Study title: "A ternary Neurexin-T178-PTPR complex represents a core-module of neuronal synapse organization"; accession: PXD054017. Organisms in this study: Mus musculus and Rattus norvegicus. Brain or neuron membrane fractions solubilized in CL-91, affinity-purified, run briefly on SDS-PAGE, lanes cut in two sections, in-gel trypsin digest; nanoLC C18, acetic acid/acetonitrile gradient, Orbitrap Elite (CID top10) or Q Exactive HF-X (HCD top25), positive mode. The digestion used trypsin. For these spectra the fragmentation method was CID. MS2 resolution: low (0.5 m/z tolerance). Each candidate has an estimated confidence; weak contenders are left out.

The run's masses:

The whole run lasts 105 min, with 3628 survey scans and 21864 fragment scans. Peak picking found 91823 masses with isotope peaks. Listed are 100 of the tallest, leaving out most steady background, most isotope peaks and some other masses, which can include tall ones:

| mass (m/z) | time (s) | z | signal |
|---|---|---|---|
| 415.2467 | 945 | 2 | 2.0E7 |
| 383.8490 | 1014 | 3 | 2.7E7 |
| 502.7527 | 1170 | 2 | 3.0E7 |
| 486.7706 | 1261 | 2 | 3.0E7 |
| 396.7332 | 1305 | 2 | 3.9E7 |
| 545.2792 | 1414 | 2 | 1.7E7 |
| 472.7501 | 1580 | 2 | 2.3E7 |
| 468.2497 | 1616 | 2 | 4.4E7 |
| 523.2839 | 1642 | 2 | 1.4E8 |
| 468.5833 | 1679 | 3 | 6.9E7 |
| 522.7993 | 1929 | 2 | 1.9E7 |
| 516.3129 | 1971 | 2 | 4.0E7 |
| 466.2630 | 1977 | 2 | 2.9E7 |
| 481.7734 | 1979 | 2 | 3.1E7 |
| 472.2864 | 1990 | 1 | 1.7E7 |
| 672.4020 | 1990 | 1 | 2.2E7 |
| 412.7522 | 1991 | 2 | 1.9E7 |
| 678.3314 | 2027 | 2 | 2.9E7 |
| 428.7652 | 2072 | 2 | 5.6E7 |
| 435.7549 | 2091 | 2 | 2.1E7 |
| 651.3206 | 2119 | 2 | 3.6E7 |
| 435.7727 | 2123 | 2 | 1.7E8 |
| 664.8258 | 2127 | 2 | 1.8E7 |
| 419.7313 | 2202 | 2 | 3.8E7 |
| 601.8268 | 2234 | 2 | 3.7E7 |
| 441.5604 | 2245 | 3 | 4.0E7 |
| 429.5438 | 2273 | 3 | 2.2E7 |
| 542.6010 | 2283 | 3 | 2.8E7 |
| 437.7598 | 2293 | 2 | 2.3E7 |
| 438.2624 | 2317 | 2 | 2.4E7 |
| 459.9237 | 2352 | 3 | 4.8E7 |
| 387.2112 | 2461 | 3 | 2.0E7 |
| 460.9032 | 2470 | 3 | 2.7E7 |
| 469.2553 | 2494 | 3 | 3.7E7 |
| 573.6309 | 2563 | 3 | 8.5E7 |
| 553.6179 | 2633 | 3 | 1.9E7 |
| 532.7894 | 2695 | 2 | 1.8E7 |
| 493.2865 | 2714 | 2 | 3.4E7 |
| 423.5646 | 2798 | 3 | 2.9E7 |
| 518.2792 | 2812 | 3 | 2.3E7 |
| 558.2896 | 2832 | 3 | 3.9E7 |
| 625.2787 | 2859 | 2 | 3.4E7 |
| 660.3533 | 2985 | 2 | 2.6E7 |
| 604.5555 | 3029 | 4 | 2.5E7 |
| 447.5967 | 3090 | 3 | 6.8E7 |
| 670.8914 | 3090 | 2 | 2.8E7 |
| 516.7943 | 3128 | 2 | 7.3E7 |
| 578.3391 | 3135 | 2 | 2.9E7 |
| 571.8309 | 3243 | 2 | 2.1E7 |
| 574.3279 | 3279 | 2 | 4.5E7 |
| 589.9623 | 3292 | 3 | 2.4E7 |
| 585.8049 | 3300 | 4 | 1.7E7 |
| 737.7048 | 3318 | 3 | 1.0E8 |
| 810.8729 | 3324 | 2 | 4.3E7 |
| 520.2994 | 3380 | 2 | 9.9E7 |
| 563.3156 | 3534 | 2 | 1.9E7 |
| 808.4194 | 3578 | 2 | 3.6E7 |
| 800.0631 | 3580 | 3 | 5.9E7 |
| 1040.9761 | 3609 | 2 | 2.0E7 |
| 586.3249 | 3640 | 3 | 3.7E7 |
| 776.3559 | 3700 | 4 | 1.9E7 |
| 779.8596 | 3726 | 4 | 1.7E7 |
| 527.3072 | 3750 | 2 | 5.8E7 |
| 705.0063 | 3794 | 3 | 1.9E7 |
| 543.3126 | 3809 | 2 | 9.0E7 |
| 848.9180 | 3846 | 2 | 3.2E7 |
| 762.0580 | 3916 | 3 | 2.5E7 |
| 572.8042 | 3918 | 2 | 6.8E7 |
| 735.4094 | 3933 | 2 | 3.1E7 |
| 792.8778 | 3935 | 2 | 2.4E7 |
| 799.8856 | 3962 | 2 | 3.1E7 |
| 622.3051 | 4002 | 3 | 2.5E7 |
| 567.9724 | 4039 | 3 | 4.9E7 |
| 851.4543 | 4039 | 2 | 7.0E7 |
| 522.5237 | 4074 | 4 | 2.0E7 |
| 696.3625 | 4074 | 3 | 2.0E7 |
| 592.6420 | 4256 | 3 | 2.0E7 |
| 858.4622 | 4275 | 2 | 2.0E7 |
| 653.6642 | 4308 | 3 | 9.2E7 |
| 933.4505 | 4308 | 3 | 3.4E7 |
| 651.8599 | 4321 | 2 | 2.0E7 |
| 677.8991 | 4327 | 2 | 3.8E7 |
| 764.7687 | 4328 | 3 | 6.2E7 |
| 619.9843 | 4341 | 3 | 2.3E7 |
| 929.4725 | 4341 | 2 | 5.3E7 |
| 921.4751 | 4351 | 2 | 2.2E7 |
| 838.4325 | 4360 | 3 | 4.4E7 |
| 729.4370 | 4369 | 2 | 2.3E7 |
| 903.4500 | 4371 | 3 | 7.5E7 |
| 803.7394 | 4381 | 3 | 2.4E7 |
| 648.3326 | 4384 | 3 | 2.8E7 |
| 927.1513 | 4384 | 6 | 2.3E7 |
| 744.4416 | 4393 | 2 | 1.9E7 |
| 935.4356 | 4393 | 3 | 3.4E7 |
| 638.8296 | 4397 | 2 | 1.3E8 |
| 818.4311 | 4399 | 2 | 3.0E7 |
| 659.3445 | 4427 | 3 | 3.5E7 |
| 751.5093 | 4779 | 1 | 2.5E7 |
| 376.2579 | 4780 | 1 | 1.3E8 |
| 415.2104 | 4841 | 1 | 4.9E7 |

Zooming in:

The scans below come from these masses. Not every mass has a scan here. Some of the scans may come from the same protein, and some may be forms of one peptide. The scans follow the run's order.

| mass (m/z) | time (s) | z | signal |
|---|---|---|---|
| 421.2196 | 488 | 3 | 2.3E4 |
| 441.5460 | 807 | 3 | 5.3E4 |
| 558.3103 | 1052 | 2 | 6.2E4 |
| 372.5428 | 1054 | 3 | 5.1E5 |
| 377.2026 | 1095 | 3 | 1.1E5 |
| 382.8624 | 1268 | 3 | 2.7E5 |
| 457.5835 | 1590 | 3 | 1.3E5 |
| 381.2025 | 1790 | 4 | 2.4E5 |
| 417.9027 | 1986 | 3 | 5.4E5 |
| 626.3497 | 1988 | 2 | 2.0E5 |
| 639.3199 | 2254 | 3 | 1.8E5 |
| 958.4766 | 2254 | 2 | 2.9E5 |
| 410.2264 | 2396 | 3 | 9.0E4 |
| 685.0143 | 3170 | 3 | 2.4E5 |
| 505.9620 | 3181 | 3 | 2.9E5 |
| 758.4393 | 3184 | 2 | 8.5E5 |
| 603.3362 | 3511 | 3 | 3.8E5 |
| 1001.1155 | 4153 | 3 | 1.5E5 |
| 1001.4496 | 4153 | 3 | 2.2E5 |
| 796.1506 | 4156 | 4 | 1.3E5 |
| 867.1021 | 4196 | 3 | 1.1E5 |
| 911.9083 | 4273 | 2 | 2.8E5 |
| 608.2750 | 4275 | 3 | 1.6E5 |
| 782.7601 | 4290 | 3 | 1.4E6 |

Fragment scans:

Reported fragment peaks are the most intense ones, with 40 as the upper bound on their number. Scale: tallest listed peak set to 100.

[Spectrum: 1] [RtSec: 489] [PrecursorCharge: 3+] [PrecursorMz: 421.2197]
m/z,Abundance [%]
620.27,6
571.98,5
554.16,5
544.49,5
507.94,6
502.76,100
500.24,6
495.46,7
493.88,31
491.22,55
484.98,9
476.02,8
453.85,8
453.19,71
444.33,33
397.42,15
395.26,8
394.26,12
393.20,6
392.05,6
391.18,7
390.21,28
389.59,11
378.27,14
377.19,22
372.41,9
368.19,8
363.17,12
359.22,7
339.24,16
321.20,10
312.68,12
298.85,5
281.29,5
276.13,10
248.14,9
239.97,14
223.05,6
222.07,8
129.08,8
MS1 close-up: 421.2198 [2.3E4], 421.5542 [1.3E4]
Peak labels: 276.13 -> y2+ +TR, 390.21 -> y3+ +N, 491.22 -> y4+ +T, 620.27 -> y5+ +E, 453.19 -> y7++ +RE, 502.76 -> y8++ +V, 493.88 -> b8++, 544.49 -> b9++ +T, 444.33 -> y7-H2O++, 339.24 -> b3-H2O+, 312.68 -> b5-H2O++, 377.19 -> b6-H2O++, 391.18 -> y3+ M+1
Candidate: EKVREETNTR
Probability: 0.99

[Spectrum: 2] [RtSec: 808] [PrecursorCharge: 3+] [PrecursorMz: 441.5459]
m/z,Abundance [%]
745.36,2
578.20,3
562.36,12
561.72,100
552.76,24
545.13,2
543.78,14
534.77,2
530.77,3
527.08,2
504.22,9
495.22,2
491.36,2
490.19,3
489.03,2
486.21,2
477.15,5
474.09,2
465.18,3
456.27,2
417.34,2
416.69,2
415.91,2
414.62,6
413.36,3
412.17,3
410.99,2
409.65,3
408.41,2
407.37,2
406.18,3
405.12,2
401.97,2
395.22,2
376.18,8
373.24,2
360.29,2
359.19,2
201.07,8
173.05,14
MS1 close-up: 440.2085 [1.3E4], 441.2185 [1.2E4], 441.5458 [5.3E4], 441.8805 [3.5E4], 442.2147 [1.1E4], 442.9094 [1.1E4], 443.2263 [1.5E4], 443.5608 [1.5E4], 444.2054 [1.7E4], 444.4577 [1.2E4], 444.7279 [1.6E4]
Peak labels: 376.18 -> y4+, 477.15 -> y5+ +T, 578.20 -> y6+ +T, 504.22 -> y10++, 561.72 -> y11++ +D, 201.07 -> b2+ +SL, 745.36 -> b7+, 373.24 -> b7++, 474.09 -> b9++ +TT, 552.76 -> y11-H2O++, 173.05 -> a2+
Candidate: SLDSRGETTGSGR
Probability: 0.90

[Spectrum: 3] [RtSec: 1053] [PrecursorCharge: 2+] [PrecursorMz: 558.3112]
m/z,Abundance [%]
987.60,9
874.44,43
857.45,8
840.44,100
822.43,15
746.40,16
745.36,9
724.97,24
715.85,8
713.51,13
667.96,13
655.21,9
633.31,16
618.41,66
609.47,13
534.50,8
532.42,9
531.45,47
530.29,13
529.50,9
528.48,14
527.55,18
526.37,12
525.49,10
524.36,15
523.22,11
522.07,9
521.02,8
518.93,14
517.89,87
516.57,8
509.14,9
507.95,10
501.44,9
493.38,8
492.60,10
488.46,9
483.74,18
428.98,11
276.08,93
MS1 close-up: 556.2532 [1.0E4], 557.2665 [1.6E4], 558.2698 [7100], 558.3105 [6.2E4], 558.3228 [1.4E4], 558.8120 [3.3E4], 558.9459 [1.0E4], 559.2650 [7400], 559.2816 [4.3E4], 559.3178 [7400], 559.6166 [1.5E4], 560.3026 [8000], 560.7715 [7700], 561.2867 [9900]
Peak labels: 276.08 -> y2+ +TR, 633.31 -> y5+ +NKD, 746.40 -> y6+ +L, 874.44 -> y7+ +Q, 840.44 -> b7+, 857.45 -> y7-NH3+, 822.43 -> b7-H2O+
Candidate: LQQLNKDTR
Probability: 0.99

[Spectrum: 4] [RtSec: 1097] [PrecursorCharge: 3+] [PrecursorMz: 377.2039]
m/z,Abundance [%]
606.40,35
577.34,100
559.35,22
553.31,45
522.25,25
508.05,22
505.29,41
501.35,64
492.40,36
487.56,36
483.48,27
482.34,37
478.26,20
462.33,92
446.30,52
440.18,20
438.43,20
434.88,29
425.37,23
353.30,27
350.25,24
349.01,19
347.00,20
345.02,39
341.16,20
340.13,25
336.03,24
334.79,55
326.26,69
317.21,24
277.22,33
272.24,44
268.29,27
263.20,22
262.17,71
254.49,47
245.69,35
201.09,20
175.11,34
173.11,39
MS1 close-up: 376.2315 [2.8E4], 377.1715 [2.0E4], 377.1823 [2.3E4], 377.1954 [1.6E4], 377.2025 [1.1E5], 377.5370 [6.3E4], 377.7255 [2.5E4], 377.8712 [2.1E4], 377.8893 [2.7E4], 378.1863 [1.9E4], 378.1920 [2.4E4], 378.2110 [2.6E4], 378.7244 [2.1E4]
Peak labels: 175.11 -> y1+ +R, 262.17 -> y2+ +S, 462.33 -> y4+ +SL, 577.34 -> y5+ +D, 501.35 -> y9++, 353.30 -> b3+ +KSH, 440.18 -> b4+ +S, 553.31 -> b5+ +L, 277.22 -> b5++, 434.88 -> b8++ +DSL, 478.26 -> b9++ +S, 559.35 -> y5-H2O+, 268.29 -> b5-H2O++, 334.79 -> b6++ or y9+++
Candidate: KSHSLDSLSR
Probability: 0.99

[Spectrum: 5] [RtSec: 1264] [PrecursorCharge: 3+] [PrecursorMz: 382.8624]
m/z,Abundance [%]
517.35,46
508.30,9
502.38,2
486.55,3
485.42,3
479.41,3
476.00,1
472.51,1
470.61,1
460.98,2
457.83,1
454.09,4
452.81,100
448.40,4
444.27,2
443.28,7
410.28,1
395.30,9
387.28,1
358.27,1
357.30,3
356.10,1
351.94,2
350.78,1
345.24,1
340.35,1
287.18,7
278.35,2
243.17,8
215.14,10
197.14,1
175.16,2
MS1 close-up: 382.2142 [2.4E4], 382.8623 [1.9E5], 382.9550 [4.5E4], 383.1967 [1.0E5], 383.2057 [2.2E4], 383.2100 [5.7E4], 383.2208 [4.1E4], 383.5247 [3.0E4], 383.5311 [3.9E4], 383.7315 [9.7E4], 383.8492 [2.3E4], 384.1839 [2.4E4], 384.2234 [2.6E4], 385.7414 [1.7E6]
Peak labels: 287.18 -> y4++, 395.30 -> y6++ +SE, 452.81 -> y7++ +D, 517.35 -> y8++ +E, 243.17 -> b2+ +LE, 508.30 -> y8-H2O++, 215.14 -> a2+
Candidate: LEDSEERLR
Probability: 0.99

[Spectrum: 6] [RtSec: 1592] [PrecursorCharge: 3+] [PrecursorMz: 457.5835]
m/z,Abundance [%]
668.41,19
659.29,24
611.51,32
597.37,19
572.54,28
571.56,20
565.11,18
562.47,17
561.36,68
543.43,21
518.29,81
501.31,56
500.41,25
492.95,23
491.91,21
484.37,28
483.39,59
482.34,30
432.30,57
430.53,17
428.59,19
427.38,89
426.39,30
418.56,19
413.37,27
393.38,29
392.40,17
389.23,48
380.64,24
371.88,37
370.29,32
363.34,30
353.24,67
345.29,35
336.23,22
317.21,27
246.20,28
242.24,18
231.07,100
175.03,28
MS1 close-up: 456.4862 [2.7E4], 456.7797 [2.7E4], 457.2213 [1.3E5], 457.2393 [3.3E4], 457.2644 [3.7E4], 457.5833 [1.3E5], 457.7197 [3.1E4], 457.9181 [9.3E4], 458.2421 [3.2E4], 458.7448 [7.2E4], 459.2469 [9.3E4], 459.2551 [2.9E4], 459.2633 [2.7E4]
Peak labels: 175.03 -> y1+ +R, 389.23 -> y3+ +S[Formyl]V, 518.29 -> y4+ +E, 380.64 -> y6++ +NQ, 501.31 -> y8++ +LQ, 242.24 -> b2+ +KL, 370.29 -> b3+ +Q, 483.39 -> b4+ +L, 611.51 -> b5+ +Q, 363.34 -> b6++ +N, 427.38 -> b7++ +Q, 491.91 -> b8++ +E, 353.24 -> b3-NH3+
Candidate: KLQLQNQES[Formyl]VR
Probability: 0.85
Other possibilities: another sequence or form (prob. 0.15)

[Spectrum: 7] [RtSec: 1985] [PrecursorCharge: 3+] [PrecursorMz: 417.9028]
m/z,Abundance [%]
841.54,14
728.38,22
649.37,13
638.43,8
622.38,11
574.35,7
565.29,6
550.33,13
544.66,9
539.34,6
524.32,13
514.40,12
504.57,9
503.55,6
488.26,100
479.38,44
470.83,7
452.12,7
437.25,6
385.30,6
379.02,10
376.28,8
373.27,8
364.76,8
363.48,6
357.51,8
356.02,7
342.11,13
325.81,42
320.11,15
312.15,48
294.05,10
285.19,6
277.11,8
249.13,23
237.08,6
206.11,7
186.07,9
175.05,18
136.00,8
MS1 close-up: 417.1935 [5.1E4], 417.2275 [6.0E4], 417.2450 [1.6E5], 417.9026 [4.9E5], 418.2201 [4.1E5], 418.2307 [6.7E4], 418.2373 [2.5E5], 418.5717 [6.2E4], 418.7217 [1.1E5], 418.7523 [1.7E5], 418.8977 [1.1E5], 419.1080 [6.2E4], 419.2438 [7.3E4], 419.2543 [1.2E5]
Peak labels: 175.05 -> y1+ +R, 312.15 -> y2+ +H, 206.11 -> y3++ +V, 524.32 -> y4+ +I, 638.43 -> y5+ +N, 376.28 -> y6++ +L, 488.26 -> y8++ +HS, 325.81 -> y8+++, 544.66 -> y9++ +L, 277.11 -> b2+ +YL, 728.38 -> b6+, 364.76 -> b6++, 841.54 -> b7+ +I, 470.83 -> b8++ +V, 539.34 -> b9++ +H, 479.38 -> y8-H2O++, 249.13 -> a2+, 320.11 -> y5++ or y8-H2O+++
Candidate: YLHSLNIVHR
Probability: 0.99

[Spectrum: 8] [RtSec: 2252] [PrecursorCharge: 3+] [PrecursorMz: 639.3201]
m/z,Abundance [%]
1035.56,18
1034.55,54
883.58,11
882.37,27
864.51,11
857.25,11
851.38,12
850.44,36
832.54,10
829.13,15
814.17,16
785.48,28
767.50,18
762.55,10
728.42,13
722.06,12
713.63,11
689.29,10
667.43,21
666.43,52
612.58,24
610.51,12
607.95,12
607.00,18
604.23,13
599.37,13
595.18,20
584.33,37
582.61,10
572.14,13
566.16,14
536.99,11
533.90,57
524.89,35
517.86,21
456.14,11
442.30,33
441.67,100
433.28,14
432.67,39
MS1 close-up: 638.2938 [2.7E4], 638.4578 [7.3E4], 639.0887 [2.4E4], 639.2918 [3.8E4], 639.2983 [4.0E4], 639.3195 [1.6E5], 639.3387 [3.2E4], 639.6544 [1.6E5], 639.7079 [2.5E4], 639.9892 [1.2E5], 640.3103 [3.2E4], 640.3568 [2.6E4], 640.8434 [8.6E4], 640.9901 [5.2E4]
Peak labels: 584.33 -> y6+, 728.42 -> y8+ +SG, 785.48 -> y9+ +G, 882.37 -> y10+ +P, 441.67 -> y10++, 533.90 -> y12++ +PS, 456.14 -> b5+, 666.43 -> b7+ +PL, 850.44 -> b9+ +PS, 1034.55 -> b11+ +PS, 517.86 -> b11++, 864.51 -> y10-H2O+, 722.06 -> y16-H2O++, 832.54 -> b9-H2O+, 667.43 -> b7+ M+1, 851.38 -> b9+ M+1, 1035.56 -> b11+ M+1
Candidate: SPSPSPLPSPSPGSGPSAGPR
Probability: 0.90

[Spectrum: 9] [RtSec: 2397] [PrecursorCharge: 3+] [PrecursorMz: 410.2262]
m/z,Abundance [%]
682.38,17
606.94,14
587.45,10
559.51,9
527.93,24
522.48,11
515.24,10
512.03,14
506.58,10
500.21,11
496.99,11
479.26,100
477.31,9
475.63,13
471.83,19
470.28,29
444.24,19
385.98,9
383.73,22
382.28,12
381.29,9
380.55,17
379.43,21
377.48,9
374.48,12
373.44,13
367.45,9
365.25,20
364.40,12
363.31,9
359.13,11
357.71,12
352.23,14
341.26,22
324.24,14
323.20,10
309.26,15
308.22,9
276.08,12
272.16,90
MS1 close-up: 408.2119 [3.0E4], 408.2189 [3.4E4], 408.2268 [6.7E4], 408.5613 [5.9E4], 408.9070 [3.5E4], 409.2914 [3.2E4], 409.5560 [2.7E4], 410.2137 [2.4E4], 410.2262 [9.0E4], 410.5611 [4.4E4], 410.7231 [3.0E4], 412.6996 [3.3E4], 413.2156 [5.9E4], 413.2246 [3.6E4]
Peak labels: 272.16 -> y2+ +PR, 444.24 -> y4+ +GD, 515.24 -> y5+ +A, 477.31 -> y9++, 276.08 -> b2+ +FK, 357.71 -> b6++, 479.26 -> b9++ +AGD, 527.93 -> b10++ +P
Candidate: FKPLLDAGDPR
Probability: 0.98

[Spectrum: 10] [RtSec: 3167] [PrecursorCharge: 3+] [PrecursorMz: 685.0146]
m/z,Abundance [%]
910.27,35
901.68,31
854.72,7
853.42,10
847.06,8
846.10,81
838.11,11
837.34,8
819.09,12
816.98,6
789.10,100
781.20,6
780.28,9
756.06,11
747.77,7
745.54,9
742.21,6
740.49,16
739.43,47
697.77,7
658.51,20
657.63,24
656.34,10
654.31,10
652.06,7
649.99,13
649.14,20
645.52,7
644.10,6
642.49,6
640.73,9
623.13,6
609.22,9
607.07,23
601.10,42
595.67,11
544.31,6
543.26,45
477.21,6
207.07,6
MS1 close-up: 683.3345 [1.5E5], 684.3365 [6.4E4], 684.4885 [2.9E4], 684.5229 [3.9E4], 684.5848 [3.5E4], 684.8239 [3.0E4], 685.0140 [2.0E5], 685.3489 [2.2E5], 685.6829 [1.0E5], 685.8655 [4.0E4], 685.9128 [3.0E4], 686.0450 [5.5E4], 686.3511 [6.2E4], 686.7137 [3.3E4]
Peak labels: 543.26 -> y5+, 642.49 -> y6+ +V, 739.43 -> y7+ +P, 853.42 -> y8+ +N, 609.22 -> y11++ +HLN, 789.10 -> y14++ +PVY, 846.10 -> y15++ +N, 910.27 -> y16++ +Q, 607.07 -> y16+++, 477.21 -> b4+, 601.10 -> b10++, 657.63 -> b11++ +N, 756.06 -> b13++ +PV, 207.07 -> a2+, 656.34 -> b6-NH3+ or y17+++, 544.31 -> y5+ M+1
Candidate: SFQNPVYHLNNPVPAMPK
Probability: 0.99

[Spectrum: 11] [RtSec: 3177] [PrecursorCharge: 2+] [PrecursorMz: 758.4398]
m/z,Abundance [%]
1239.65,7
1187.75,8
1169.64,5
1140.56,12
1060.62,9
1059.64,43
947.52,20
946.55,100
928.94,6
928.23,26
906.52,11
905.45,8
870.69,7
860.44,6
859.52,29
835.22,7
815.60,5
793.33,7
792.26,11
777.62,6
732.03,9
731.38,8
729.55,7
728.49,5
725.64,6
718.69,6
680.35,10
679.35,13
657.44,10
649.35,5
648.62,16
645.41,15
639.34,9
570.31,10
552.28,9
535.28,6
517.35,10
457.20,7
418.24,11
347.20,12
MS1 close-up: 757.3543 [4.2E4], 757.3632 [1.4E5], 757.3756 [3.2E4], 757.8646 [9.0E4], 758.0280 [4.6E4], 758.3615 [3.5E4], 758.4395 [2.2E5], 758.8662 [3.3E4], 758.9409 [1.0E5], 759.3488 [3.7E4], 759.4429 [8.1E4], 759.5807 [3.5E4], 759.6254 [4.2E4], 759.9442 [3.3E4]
Peak labels: 347.20 -> y3+ +SIK, 418.24 -> y4+ +A, 517.35 -> y5+ +V, 645.41 -> y6+ +Q, 859.52 -> y8+ +IT, 946.55 -> y9+ +S, 1059.64 -> y10+ +L, 1187.75 -> y11+ +Q, 457.20 -> b5+, 570.31 -> b6+ +L, 657.44 -> b7+ +S, 728.49 -> y7-H2O+, 729.55 -> y7-NH3+, 552.28 -> b6-H2O+, 639.34 -> b7-H2O+, 1239.65 -> b13-NH3+, 860.44 -> y8+ M+1, 947.52 -> y9+ M+1, 1060.62 -> y10+ M+1
Candidate: LAGSQLSITQVASIK
Probability: 0.99

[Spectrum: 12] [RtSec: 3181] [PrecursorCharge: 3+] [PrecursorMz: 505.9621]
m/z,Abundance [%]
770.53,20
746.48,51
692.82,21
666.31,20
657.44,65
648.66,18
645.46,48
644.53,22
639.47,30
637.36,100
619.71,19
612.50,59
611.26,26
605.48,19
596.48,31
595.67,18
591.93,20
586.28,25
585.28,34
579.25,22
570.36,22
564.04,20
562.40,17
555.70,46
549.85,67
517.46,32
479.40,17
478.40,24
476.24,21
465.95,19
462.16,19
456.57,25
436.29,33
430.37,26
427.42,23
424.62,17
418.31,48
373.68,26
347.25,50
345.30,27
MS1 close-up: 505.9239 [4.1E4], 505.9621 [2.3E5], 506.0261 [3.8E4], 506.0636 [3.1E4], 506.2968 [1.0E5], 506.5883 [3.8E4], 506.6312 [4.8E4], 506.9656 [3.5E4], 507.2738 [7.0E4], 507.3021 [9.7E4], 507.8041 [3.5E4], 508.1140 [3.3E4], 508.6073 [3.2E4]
Same neutral mass as scan 11, at another charge and at about the same time. Shared peaks include scan 11's b6+, b7+, y3+, y4+, y5+ and y6+.
Peak labels: 347.25 -> y3+ +SIK, 418.31 -> y4+ +A, 517.46 -> y5+ +V, 645.46 -> y6+ +Q, 746.48 -> y7+ +T, 373.68 -> y7++, 430.37 -> y8++ +I, 570.36 -> b6+, 657.44 -> b7+ +S, 770.53 -> b8+ +I, 436.29 -> b9++ +T, 549.85 -> b11++ +QV, 585.28 -> b12++ +A, 427.42 -> b9-H2O++
Candidate: LAGSQLSITQVASIK
Probability: 0.99

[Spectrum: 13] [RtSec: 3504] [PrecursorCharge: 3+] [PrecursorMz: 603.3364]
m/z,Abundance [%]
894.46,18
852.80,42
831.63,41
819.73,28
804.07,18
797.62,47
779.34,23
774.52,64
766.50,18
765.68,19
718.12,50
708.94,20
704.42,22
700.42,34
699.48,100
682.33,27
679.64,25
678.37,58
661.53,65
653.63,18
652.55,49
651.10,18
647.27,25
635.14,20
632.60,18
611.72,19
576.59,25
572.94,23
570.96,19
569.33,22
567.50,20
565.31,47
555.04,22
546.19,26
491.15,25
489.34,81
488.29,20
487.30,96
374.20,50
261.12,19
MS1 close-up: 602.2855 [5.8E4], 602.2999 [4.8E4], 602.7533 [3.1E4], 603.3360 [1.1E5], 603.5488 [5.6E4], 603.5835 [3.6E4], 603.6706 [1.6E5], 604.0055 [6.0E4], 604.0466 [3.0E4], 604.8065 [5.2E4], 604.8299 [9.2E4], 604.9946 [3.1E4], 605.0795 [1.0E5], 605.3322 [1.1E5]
Peak labels: 261.12 -> y2+ +NK, 374.20 -> y3+ +L, 487.30 -> y4+ +L, 699.48 -> y6+ +LV, 565.31 -> b4+, 678.37 -> b5+ +L, 779.34 -> b6+ +T, 894.46 -> b7+ +D, 491.15 -> b8++ +S, 611.72 -> b10++ +QL, 661.53 -> b11++ +V, 718.12 -> b12++ +L, 774.52 -> b13++ +L, 831.63 -> b14++ +N, 569.33 -> y5-NH3+, 652.55 -> b11-H2O++, 708.94 -> b12-H2O++, 488.29 -> y4+ M+1, 700.42 -> y6+ M+1
Candidate: KYC[Carbamidomethyl]ILTDSQLVLLNK
Probability: 0.99

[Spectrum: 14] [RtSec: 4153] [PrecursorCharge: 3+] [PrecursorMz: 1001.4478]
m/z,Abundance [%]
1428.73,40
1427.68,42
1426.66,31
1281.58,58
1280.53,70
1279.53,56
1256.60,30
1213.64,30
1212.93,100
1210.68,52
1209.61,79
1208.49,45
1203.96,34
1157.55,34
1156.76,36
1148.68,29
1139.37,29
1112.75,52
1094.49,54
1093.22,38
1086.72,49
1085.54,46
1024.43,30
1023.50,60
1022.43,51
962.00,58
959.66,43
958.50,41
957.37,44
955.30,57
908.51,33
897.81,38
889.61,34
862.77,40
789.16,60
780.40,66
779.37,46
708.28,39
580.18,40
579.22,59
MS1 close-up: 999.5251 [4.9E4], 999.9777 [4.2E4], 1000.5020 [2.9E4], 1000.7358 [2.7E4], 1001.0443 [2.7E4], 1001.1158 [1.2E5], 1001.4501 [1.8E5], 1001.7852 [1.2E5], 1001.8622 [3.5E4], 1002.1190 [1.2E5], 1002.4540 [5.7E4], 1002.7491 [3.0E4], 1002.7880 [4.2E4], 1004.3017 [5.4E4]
Peak labels: 579.22 -> y4+, 708.28 -> y5+ +E, 779.37 -> y6+ +A, 908.51 -> y7+ +E, 1022.43 -> y8+ +N, 1208.49 -> y10+ +DA, 1279.53 -> y11+ +A, 1426.66 -> y12+ +F, 1023.50 -> y17++, 957.37 -> b8+, 789.16 -> b13++, 862.77 -> b14++ +F, 897.81 -> b15++ +A, 955.30 -> b16++ +D, 1112.75 -> b19++ +ANE, 1212.93 -> b21++ +AE, 1139.37 -> b20-H2O++ or b20-NH3++
Candidate: RQDLEDSLQ[Deamidated]AQQYFADANEAESWMR
Probability: 0.35
Other possibilities: RQDLEDSLQAQQ[Deamidated]YFADANEAESWMR (prob. 0.25); RQDLEDSLQAQ[Deamidated]QYFADANEAESWMR (prob. 0.20); RQ[Deamidated]DLEDSLQAQQYFADANEAESWMR (prob. 0.05)
Too few site-determining ions to place the modification firmly.

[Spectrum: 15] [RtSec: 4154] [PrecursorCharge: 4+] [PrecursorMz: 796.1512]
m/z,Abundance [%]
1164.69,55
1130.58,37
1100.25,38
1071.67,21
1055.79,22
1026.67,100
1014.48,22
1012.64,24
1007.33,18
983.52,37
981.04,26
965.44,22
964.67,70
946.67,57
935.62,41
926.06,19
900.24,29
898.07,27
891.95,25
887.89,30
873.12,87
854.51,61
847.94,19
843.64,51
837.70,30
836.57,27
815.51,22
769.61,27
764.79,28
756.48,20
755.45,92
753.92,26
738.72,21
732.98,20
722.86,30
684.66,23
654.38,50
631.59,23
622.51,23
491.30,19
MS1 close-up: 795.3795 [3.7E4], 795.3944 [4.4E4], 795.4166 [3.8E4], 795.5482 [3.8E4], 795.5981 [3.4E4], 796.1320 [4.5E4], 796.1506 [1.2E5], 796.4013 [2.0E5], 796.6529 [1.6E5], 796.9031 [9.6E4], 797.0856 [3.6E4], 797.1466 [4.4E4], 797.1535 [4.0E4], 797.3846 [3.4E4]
Peak labels: 491.30 -> y5+, 654.38 -> y6+ +Y, 755.45 -> y7+ +T, 854.51 -> y8+ +V, 983.52 -> y9+ +E, 1130.58 -> y10+ +F, 926.06 -> y16++, 722.86 -> b14++, 815.51 -> b16++ +GQ, 873.12 -> b17++ +D, 946.67 -> b18++ +F, 631.59 -> b18+++, 1100.25 -> b20++ +C[Carbamidomethyl]F, 1164.69 -> b21++ +E, 843.64 -> b23+++ +VT, 898.07 -> b24+++ +Y, 935.62 -> b25+++ +L, 964.67 -> b26+++ +S, 1012.64 -> b28+++ +GS, 836.57 -> y8-H2O+, 756.48 -> y7+ M+1
Candidate: GEPVSVKPLHSSILGQDFC[Carbamidomethyl]FEVTYLSGSK
Probability: 0.99

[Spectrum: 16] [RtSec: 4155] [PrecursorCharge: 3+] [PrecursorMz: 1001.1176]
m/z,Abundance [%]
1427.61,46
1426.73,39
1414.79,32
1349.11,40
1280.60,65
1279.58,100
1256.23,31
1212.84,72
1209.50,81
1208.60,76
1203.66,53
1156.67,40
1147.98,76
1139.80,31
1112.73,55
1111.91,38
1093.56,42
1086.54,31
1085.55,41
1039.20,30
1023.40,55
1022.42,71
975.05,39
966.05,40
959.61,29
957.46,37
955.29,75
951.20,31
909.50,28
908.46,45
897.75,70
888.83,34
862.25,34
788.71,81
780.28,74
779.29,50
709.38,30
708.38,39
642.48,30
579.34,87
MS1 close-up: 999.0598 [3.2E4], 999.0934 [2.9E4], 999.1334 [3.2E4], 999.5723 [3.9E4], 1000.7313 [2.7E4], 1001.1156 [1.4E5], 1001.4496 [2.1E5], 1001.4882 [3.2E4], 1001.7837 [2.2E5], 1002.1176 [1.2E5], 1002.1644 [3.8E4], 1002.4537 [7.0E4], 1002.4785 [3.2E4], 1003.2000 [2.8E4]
Peak labels: 579.34 -> y4+, 708.38 -> y5+ +E, 779.29 -> y6+ +A, 908.46 -> y7+ +E, 1022.42 -> y8+ +N, 1093.56 -> y9+ +A, 1208.60 -> y10+ +D, 1279.58 -> y11+ +A, 1426.73 -> y12+ +F, 642.48 -> b5+, 957.46 -> b8+ +DSL, 1085.55 -> b9+ +Q, 1156.67 -> b10+ +A, 788.71 -> b13++ +QQY, 862.25 -> b14++ +F, 897.75 -> b15++ +A, 955.29 -> b16++ +D, 1147.98 -> b20++, 1039.20 -> b18-NH3++, 909.50 -> y7+ M+1, 1023.40 -> y8+ M+1, 1086.54 -> b9+ M+1, 1280.60 -> y11+ M+1
Candidate: RQDLEDSLQAQQYFADANEAESWMR
Probability: 0.99

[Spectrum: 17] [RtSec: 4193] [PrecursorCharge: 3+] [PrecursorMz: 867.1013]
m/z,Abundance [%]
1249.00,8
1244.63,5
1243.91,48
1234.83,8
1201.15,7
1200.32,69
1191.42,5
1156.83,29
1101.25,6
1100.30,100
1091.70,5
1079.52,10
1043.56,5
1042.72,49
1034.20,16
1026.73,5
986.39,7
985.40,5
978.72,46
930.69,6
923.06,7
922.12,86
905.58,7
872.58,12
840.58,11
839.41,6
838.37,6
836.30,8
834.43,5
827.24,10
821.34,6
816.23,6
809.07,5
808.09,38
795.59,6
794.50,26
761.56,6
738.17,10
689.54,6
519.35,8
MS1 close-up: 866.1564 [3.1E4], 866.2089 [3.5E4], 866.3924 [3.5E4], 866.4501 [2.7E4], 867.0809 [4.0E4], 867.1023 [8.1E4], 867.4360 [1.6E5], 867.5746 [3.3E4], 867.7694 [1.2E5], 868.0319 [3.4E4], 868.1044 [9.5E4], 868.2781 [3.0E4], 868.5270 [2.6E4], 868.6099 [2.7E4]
Peak labels: 519.35 -> y4+, 761.56 -> y6+ +IE, 905.58 -> y8+ +GS, 1079.52 -> y9+ +C[Propionamide], 808.09 -> y14++, 872.58 -> y15++ +E, 922.12 -> y16++ +V, 978.72 -> y17++ +L, 1100.30 -> y19++ +DQ, 1156.83 -> y20++ +L, 1200.32 -> y21++ +S, 1243.91 -> y22++ +S, 985.40 -> b9+, 794.50 -> y21-H2O+++, 1042.72 -> y18++ or b10+
Candidate: ISSLDQLVEGESYVC[Propionamide]GSIEPFKK
Probability: 0.80
Other possibilities: another sequence or form (prob. 0.20)

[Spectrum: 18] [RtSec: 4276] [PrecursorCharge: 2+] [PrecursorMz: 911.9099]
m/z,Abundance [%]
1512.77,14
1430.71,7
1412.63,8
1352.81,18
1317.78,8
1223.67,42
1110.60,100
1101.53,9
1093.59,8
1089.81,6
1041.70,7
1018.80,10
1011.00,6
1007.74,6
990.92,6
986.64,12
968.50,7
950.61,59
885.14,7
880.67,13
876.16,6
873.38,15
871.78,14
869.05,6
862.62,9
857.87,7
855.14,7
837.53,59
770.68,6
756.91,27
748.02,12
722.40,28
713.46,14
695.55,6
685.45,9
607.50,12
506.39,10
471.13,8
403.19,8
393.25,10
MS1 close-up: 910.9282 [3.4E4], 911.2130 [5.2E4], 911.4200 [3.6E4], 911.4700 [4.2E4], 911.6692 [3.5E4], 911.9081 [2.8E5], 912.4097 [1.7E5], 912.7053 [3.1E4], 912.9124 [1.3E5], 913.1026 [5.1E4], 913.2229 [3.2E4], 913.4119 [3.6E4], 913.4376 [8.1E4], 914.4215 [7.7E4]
Peak labels: 393.25 -> y3+ +FAR, 506.39 -> y4+ +L, 607.50 -> y5+ +T, 722.40 -> y6+ +D, 837.53 -> y7+ +D, 950.61 -> y8+ +L, 1110.60 -> y9+ +C[Carbamidomethyl], 1223.67 -> y10+ +L, 1352.81 -> y11+ +E, 1512.77 -> y12+ +C[Carbamidomethyl], 756.91 -> y12++, 471.13 -> b3+ +YFC[Carbamidomethyl], 713.46 -> b5+ +EL, 873.38 -> b6+ +C[Carbamidomethyl], 986.64 -> b7+ +L, 1101.53 -> b8+ +D, 1317.78 -> b10+ +DT, 1430.71 -> b11+ +L, 1093.59 -> y9-NH3+, 748.02 -> y12-H2O++, 695.55 -> b5-H2O+, 968.50 -> b7-H2O+, 1412.63 -> b11-H2O+, 685.45 -> a5+
Candidate: YFC[Carbamidomethyl]ELC[Carbamidomethyl]LDDTLFAR
Probability: 0.99

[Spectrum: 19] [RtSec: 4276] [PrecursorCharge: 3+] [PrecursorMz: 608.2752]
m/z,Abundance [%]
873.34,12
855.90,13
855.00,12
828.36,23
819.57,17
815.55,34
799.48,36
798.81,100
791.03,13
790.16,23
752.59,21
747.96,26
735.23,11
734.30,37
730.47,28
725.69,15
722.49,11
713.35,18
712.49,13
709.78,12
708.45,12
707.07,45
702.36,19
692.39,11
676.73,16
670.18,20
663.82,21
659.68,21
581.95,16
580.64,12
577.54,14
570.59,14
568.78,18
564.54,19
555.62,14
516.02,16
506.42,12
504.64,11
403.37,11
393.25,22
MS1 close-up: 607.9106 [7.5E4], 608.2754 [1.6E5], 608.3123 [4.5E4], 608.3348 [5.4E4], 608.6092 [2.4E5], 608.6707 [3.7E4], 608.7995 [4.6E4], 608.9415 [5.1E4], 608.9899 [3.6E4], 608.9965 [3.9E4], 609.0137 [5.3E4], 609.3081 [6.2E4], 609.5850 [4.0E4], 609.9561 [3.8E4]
Same neutral mass as scan 18, at another charge and at about the same time. Shared peaks include that scan's b5+, b6+, y3+, y4+ and y6+.
Peak labels: 393.25 -> y3+ +FAR, 506.42 -> y4+ +L, 722.49 -> y6+ +DT, 676.73 -> y11++, 713.35 -> b5+, 873.34 -> b6+ +C[Carbamidomethyl], 707.07 -> b11-H2O++
Candidate: YFC[Carbamidomethyl]ELC[Carbamidomethyl]LDDTLFAR
Probability: 0.90

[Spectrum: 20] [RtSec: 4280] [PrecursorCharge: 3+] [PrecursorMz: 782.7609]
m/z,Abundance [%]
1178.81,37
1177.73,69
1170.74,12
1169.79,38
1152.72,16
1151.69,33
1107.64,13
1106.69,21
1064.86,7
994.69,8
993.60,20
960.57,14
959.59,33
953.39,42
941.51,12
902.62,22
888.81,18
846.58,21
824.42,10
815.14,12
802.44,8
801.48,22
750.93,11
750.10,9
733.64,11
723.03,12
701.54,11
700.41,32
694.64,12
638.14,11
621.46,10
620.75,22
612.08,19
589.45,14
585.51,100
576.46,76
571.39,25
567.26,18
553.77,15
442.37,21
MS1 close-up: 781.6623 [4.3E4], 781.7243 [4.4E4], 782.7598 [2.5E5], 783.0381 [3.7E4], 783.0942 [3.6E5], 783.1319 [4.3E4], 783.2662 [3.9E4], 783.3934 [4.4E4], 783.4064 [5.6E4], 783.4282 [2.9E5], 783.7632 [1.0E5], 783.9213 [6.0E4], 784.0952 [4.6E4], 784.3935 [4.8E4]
Peak labels: 442.37 -> y4+, 571.39 -> y5+ +E, 700.41 -> y6+ +E, 801.48 -> y7+ +T, 902.62 -> y8+ +T, 959.59 -> y9+ +G, 1169.79 -> y11+ +PL, 585.51 -> y11++, 750.93 -> y14++ +FLA, 846.58 -> b7+, 993.60 -> b8+ +F, 1106.69 -> b9+ +L, 1177.73 -> b10+ +A, 589.45 -> b10++, 638.14 -> b11++ +P, 694.64 -> b12++ +L, 723.03 -> b13++ +G, 824.42 -> b15++ +TT, 888.81 -> b16++ +E, 953.39 -> b17++ +E, 941.51 -> y9-H2O+, 576.46 -> y11-H2O++, 612.08 -> y12-H2O++, 815.14 -> b15-H2O++, 701.54 -> y6+ M+1, 802.44 -> y7+ M+1, 960.57 -> y9+ M+1, 994.69 -> b8+ M+1, 1107.64 -> b9+ M+1, 1170.74 -> y11+ M+1, 1178.81 -> b10+ M+1
Candidate: AKYEQLLFLAPLGTTEEPLGR
Probability: 0.99

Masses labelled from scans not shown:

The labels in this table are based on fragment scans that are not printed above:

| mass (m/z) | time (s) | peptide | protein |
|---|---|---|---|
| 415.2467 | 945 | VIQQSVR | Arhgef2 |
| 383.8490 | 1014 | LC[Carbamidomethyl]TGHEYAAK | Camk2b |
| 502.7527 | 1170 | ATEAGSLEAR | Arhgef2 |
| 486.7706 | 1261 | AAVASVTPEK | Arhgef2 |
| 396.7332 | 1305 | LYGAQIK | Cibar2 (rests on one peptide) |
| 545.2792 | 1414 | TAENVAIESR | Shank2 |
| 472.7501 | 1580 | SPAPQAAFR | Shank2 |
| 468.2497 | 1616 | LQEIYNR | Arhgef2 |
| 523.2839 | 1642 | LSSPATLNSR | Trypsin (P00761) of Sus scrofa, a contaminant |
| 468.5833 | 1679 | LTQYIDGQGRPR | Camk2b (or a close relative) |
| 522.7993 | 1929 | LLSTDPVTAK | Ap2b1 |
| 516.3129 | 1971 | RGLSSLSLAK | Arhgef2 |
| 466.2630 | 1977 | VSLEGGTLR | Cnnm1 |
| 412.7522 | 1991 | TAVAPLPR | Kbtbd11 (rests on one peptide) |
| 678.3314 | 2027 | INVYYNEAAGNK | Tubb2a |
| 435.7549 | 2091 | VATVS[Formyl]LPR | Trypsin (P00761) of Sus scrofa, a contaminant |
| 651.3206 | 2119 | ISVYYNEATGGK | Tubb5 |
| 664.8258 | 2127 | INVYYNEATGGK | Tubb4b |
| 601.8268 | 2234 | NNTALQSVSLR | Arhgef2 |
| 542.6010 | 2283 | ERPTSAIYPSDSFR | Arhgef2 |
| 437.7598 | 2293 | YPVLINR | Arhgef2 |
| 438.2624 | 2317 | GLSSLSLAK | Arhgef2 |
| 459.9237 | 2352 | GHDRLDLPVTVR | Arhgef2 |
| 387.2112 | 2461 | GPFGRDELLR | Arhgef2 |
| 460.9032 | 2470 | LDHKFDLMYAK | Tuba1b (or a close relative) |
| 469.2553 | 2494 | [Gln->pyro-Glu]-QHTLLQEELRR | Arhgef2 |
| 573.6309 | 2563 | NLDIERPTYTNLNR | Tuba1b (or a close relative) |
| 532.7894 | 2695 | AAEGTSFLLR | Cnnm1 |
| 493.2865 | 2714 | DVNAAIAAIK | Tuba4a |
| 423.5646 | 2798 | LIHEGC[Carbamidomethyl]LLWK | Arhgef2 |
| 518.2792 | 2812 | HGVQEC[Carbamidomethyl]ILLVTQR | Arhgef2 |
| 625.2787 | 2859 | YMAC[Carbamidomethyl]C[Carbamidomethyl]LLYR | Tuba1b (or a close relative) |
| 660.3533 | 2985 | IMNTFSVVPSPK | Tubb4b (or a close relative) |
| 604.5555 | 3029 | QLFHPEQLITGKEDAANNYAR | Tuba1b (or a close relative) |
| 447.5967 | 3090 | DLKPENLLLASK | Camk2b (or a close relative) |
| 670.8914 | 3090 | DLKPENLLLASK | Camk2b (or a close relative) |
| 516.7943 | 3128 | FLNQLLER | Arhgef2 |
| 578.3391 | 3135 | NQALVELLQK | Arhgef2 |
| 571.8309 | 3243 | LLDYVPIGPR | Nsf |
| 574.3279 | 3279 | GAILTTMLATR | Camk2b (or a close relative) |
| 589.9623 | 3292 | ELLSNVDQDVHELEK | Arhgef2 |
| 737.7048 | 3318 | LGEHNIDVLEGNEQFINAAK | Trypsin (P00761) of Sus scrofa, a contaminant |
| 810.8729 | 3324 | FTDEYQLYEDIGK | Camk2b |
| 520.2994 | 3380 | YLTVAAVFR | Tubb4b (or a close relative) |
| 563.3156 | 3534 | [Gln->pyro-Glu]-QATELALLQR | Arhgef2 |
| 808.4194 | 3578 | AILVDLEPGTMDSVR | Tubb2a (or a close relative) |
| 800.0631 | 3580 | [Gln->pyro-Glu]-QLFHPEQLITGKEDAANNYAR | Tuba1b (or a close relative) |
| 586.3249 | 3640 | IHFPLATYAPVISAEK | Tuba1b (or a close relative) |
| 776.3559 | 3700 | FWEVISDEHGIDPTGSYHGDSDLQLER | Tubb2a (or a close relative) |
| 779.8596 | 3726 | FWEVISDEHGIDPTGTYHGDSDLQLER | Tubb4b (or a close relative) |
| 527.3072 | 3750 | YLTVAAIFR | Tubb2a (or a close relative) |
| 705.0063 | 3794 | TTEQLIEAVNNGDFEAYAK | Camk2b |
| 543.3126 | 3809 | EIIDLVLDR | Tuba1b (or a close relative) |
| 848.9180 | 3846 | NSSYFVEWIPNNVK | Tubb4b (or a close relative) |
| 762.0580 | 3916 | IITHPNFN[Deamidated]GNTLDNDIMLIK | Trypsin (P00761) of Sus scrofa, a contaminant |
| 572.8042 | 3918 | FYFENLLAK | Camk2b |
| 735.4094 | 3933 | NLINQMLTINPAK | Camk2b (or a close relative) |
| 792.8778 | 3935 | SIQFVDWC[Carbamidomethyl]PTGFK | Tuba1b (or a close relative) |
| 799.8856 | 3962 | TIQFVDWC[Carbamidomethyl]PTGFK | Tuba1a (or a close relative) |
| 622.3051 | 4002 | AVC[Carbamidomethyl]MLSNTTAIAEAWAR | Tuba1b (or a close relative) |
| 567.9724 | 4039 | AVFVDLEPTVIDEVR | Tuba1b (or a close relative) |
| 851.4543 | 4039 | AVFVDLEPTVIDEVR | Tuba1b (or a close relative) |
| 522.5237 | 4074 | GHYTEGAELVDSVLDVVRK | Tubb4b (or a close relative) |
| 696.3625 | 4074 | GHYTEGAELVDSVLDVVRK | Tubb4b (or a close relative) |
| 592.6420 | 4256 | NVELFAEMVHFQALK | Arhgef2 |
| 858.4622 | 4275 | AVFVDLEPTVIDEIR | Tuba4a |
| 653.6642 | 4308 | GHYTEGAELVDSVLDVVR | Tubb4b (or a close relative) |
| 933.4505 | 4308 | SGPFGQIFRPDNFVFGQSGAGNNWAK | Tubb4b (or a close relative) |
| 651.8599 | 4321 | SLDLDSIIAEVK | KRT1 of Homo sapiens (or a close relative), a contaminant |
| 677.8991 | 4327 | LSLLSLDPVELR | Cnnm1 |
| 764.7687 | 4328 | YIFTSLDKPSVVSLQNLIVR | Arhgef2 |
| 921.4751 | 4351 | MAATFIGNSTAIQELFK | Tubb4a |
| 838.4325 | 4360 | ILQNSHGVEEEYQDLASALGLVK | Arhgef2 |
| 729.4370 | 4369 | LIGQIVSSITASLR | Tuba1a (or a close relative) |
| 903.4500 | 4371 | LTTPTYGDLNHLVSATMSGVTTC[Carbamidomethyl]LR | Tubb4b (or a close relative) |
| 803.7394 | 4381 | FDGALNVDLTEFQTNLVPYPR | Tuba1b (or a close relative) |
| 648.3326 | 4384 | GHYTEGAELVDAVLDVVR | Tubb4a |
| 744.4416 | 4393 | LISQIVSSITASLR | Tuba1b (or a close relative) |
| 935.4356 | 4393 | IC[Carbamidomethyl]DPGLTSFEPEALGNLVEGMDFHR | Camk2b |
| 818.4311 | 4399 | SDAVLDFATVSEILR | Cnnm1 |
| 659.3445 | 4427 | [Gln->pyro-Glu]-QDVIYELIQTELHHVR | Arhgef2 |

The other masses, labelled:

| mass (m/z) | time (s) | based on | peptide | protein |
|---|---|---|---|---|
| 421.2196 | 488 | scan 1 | EKVREETNTR | Ccdc177 |
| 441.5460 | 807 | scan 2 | SLDSRGETTGSGR | Agap2 |
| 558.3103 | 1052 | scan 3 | LQQLNKDTR | Shank3 |
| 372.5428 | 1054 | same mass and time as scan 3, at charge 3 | LQQLNKDTR | Shank3 |
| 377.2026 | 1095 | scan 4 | KSHSLDSLSR | Ccdc177 |
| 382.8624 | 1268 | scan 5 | LEDSEERLR | Rasal2 |
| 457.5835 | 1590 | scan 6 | KLQLQNQES[Formyl]VR | Srcin1 |
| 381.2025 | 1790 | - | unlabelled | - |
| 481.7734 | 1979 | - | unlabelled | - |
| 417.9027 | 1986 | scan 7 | YLHSLNIVHR | Dclk1 |
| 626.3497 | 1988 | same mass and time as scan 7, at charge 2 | YLHSLNIVHR | Dclk1 |
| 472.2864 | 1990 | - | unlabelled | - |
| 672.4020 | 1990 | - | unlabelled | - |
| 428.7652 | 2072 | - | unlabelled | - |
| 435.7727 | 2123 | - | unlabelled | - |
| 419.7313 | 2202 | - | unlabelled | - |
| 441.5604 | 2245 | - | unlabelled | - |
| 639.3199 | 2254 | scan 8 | SPSPSPLPSPSPGSGPSAGPR | Shank3 |
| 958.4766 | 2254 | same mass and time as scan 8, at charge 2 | SPSPSPLPSPSPGSGPSAGPR | Shank3 |
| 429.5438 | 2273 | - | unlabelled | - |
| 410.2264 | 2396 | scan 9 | FKPLLDAGDPR | Sowaha |
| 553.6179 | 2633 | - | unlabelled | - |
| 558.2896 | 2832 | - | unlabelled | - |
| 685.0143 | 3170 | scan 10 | SFQNPVYHLNNPVPAMPK | Rasal2 |
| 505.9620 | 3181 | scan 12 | LAGSQLSITQVASIK | Rasal2 |
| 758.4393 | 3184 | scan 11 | LAGSQLSITQVASIK | Rasal2 |
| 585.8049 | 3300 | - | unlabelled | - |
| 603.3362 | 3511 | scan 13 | KYC[Carbamidomethyl]ILTDSQLVLLNK | Rasal2 |
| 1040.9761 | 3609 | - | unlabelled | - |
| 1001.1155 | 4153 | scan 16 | RQDLEDSLQAQQYFADANEAESWMR | Sptan1 |
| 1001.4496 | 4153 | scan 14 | RQDLEDSLQ[Deamidated]AQQYFADANEAESWMR (site uncertain) | Sptan1 |
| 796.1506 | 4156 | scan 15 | GEPVSVKPLHSSILGQDFC[Carbamidomethyl]FEVTYLSGSK | Rasal2 |
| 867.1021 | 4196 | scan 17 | ISSLDQLVEGESYVC[Propionamide]GSIEPFKK (uncertain) | Dclk1, if the peptide is right |
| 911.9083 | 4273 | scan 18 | YFC[Carbamidomethyl]ELC[Carbamidomethyl]LDDTLFAR | Rasal2 |
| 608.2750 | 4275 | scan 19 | YFC[Carbamidomethyl]ELC[Carbamidomethyl]LDDTLFAR | Rasal2 |
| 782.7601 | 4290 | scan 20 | AKYEQLLFLAPLGTTEEPLGR | Agap2 |
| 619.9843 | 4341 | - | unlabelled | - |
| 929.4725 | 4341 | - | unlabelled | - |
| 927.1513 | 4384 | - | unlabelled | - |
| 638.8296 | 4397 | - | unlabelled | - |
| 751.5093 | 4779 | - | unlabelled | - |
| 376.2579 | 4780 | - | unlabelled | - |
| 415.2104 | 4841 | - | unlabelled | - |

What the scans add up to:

- Scans 1 and 4: 2 peptides of Coiled-coil domain-containing protein 177 (Ccdc177, Q3UHB8, Mus musculus). These scans cover residues 228-237 and 679-688 of its 706 residues.
- Scans 2 and 20: 2 peptides of Arf-GAP with GTPase, ANK repeat and PH domain-containing protein 2 (Agap2, Q3UHD9, Mus musculus). These scans cover residues 656-668 and 1030-1050 of its 1186 residues.
- Scans 3 and 8: 2 peptides of SH3 and multiple ankyrin repeat domains protein 3 (Shank3, Q4ACU6, Mus musculus). These scans cover residues 1501-1509 and 1636-1656 of its 1730 residues.
- Scans 5, 10, 11, 12, 13, 15, 18 and 19: 6 peptides of RAS protein activator like 2 (Rasal2, E9PW37, Mus musculus). These scans cover residues 93-107, 255-283, 334-347, 880-894, 927-944 and 1179-1187 of its 1286 residues.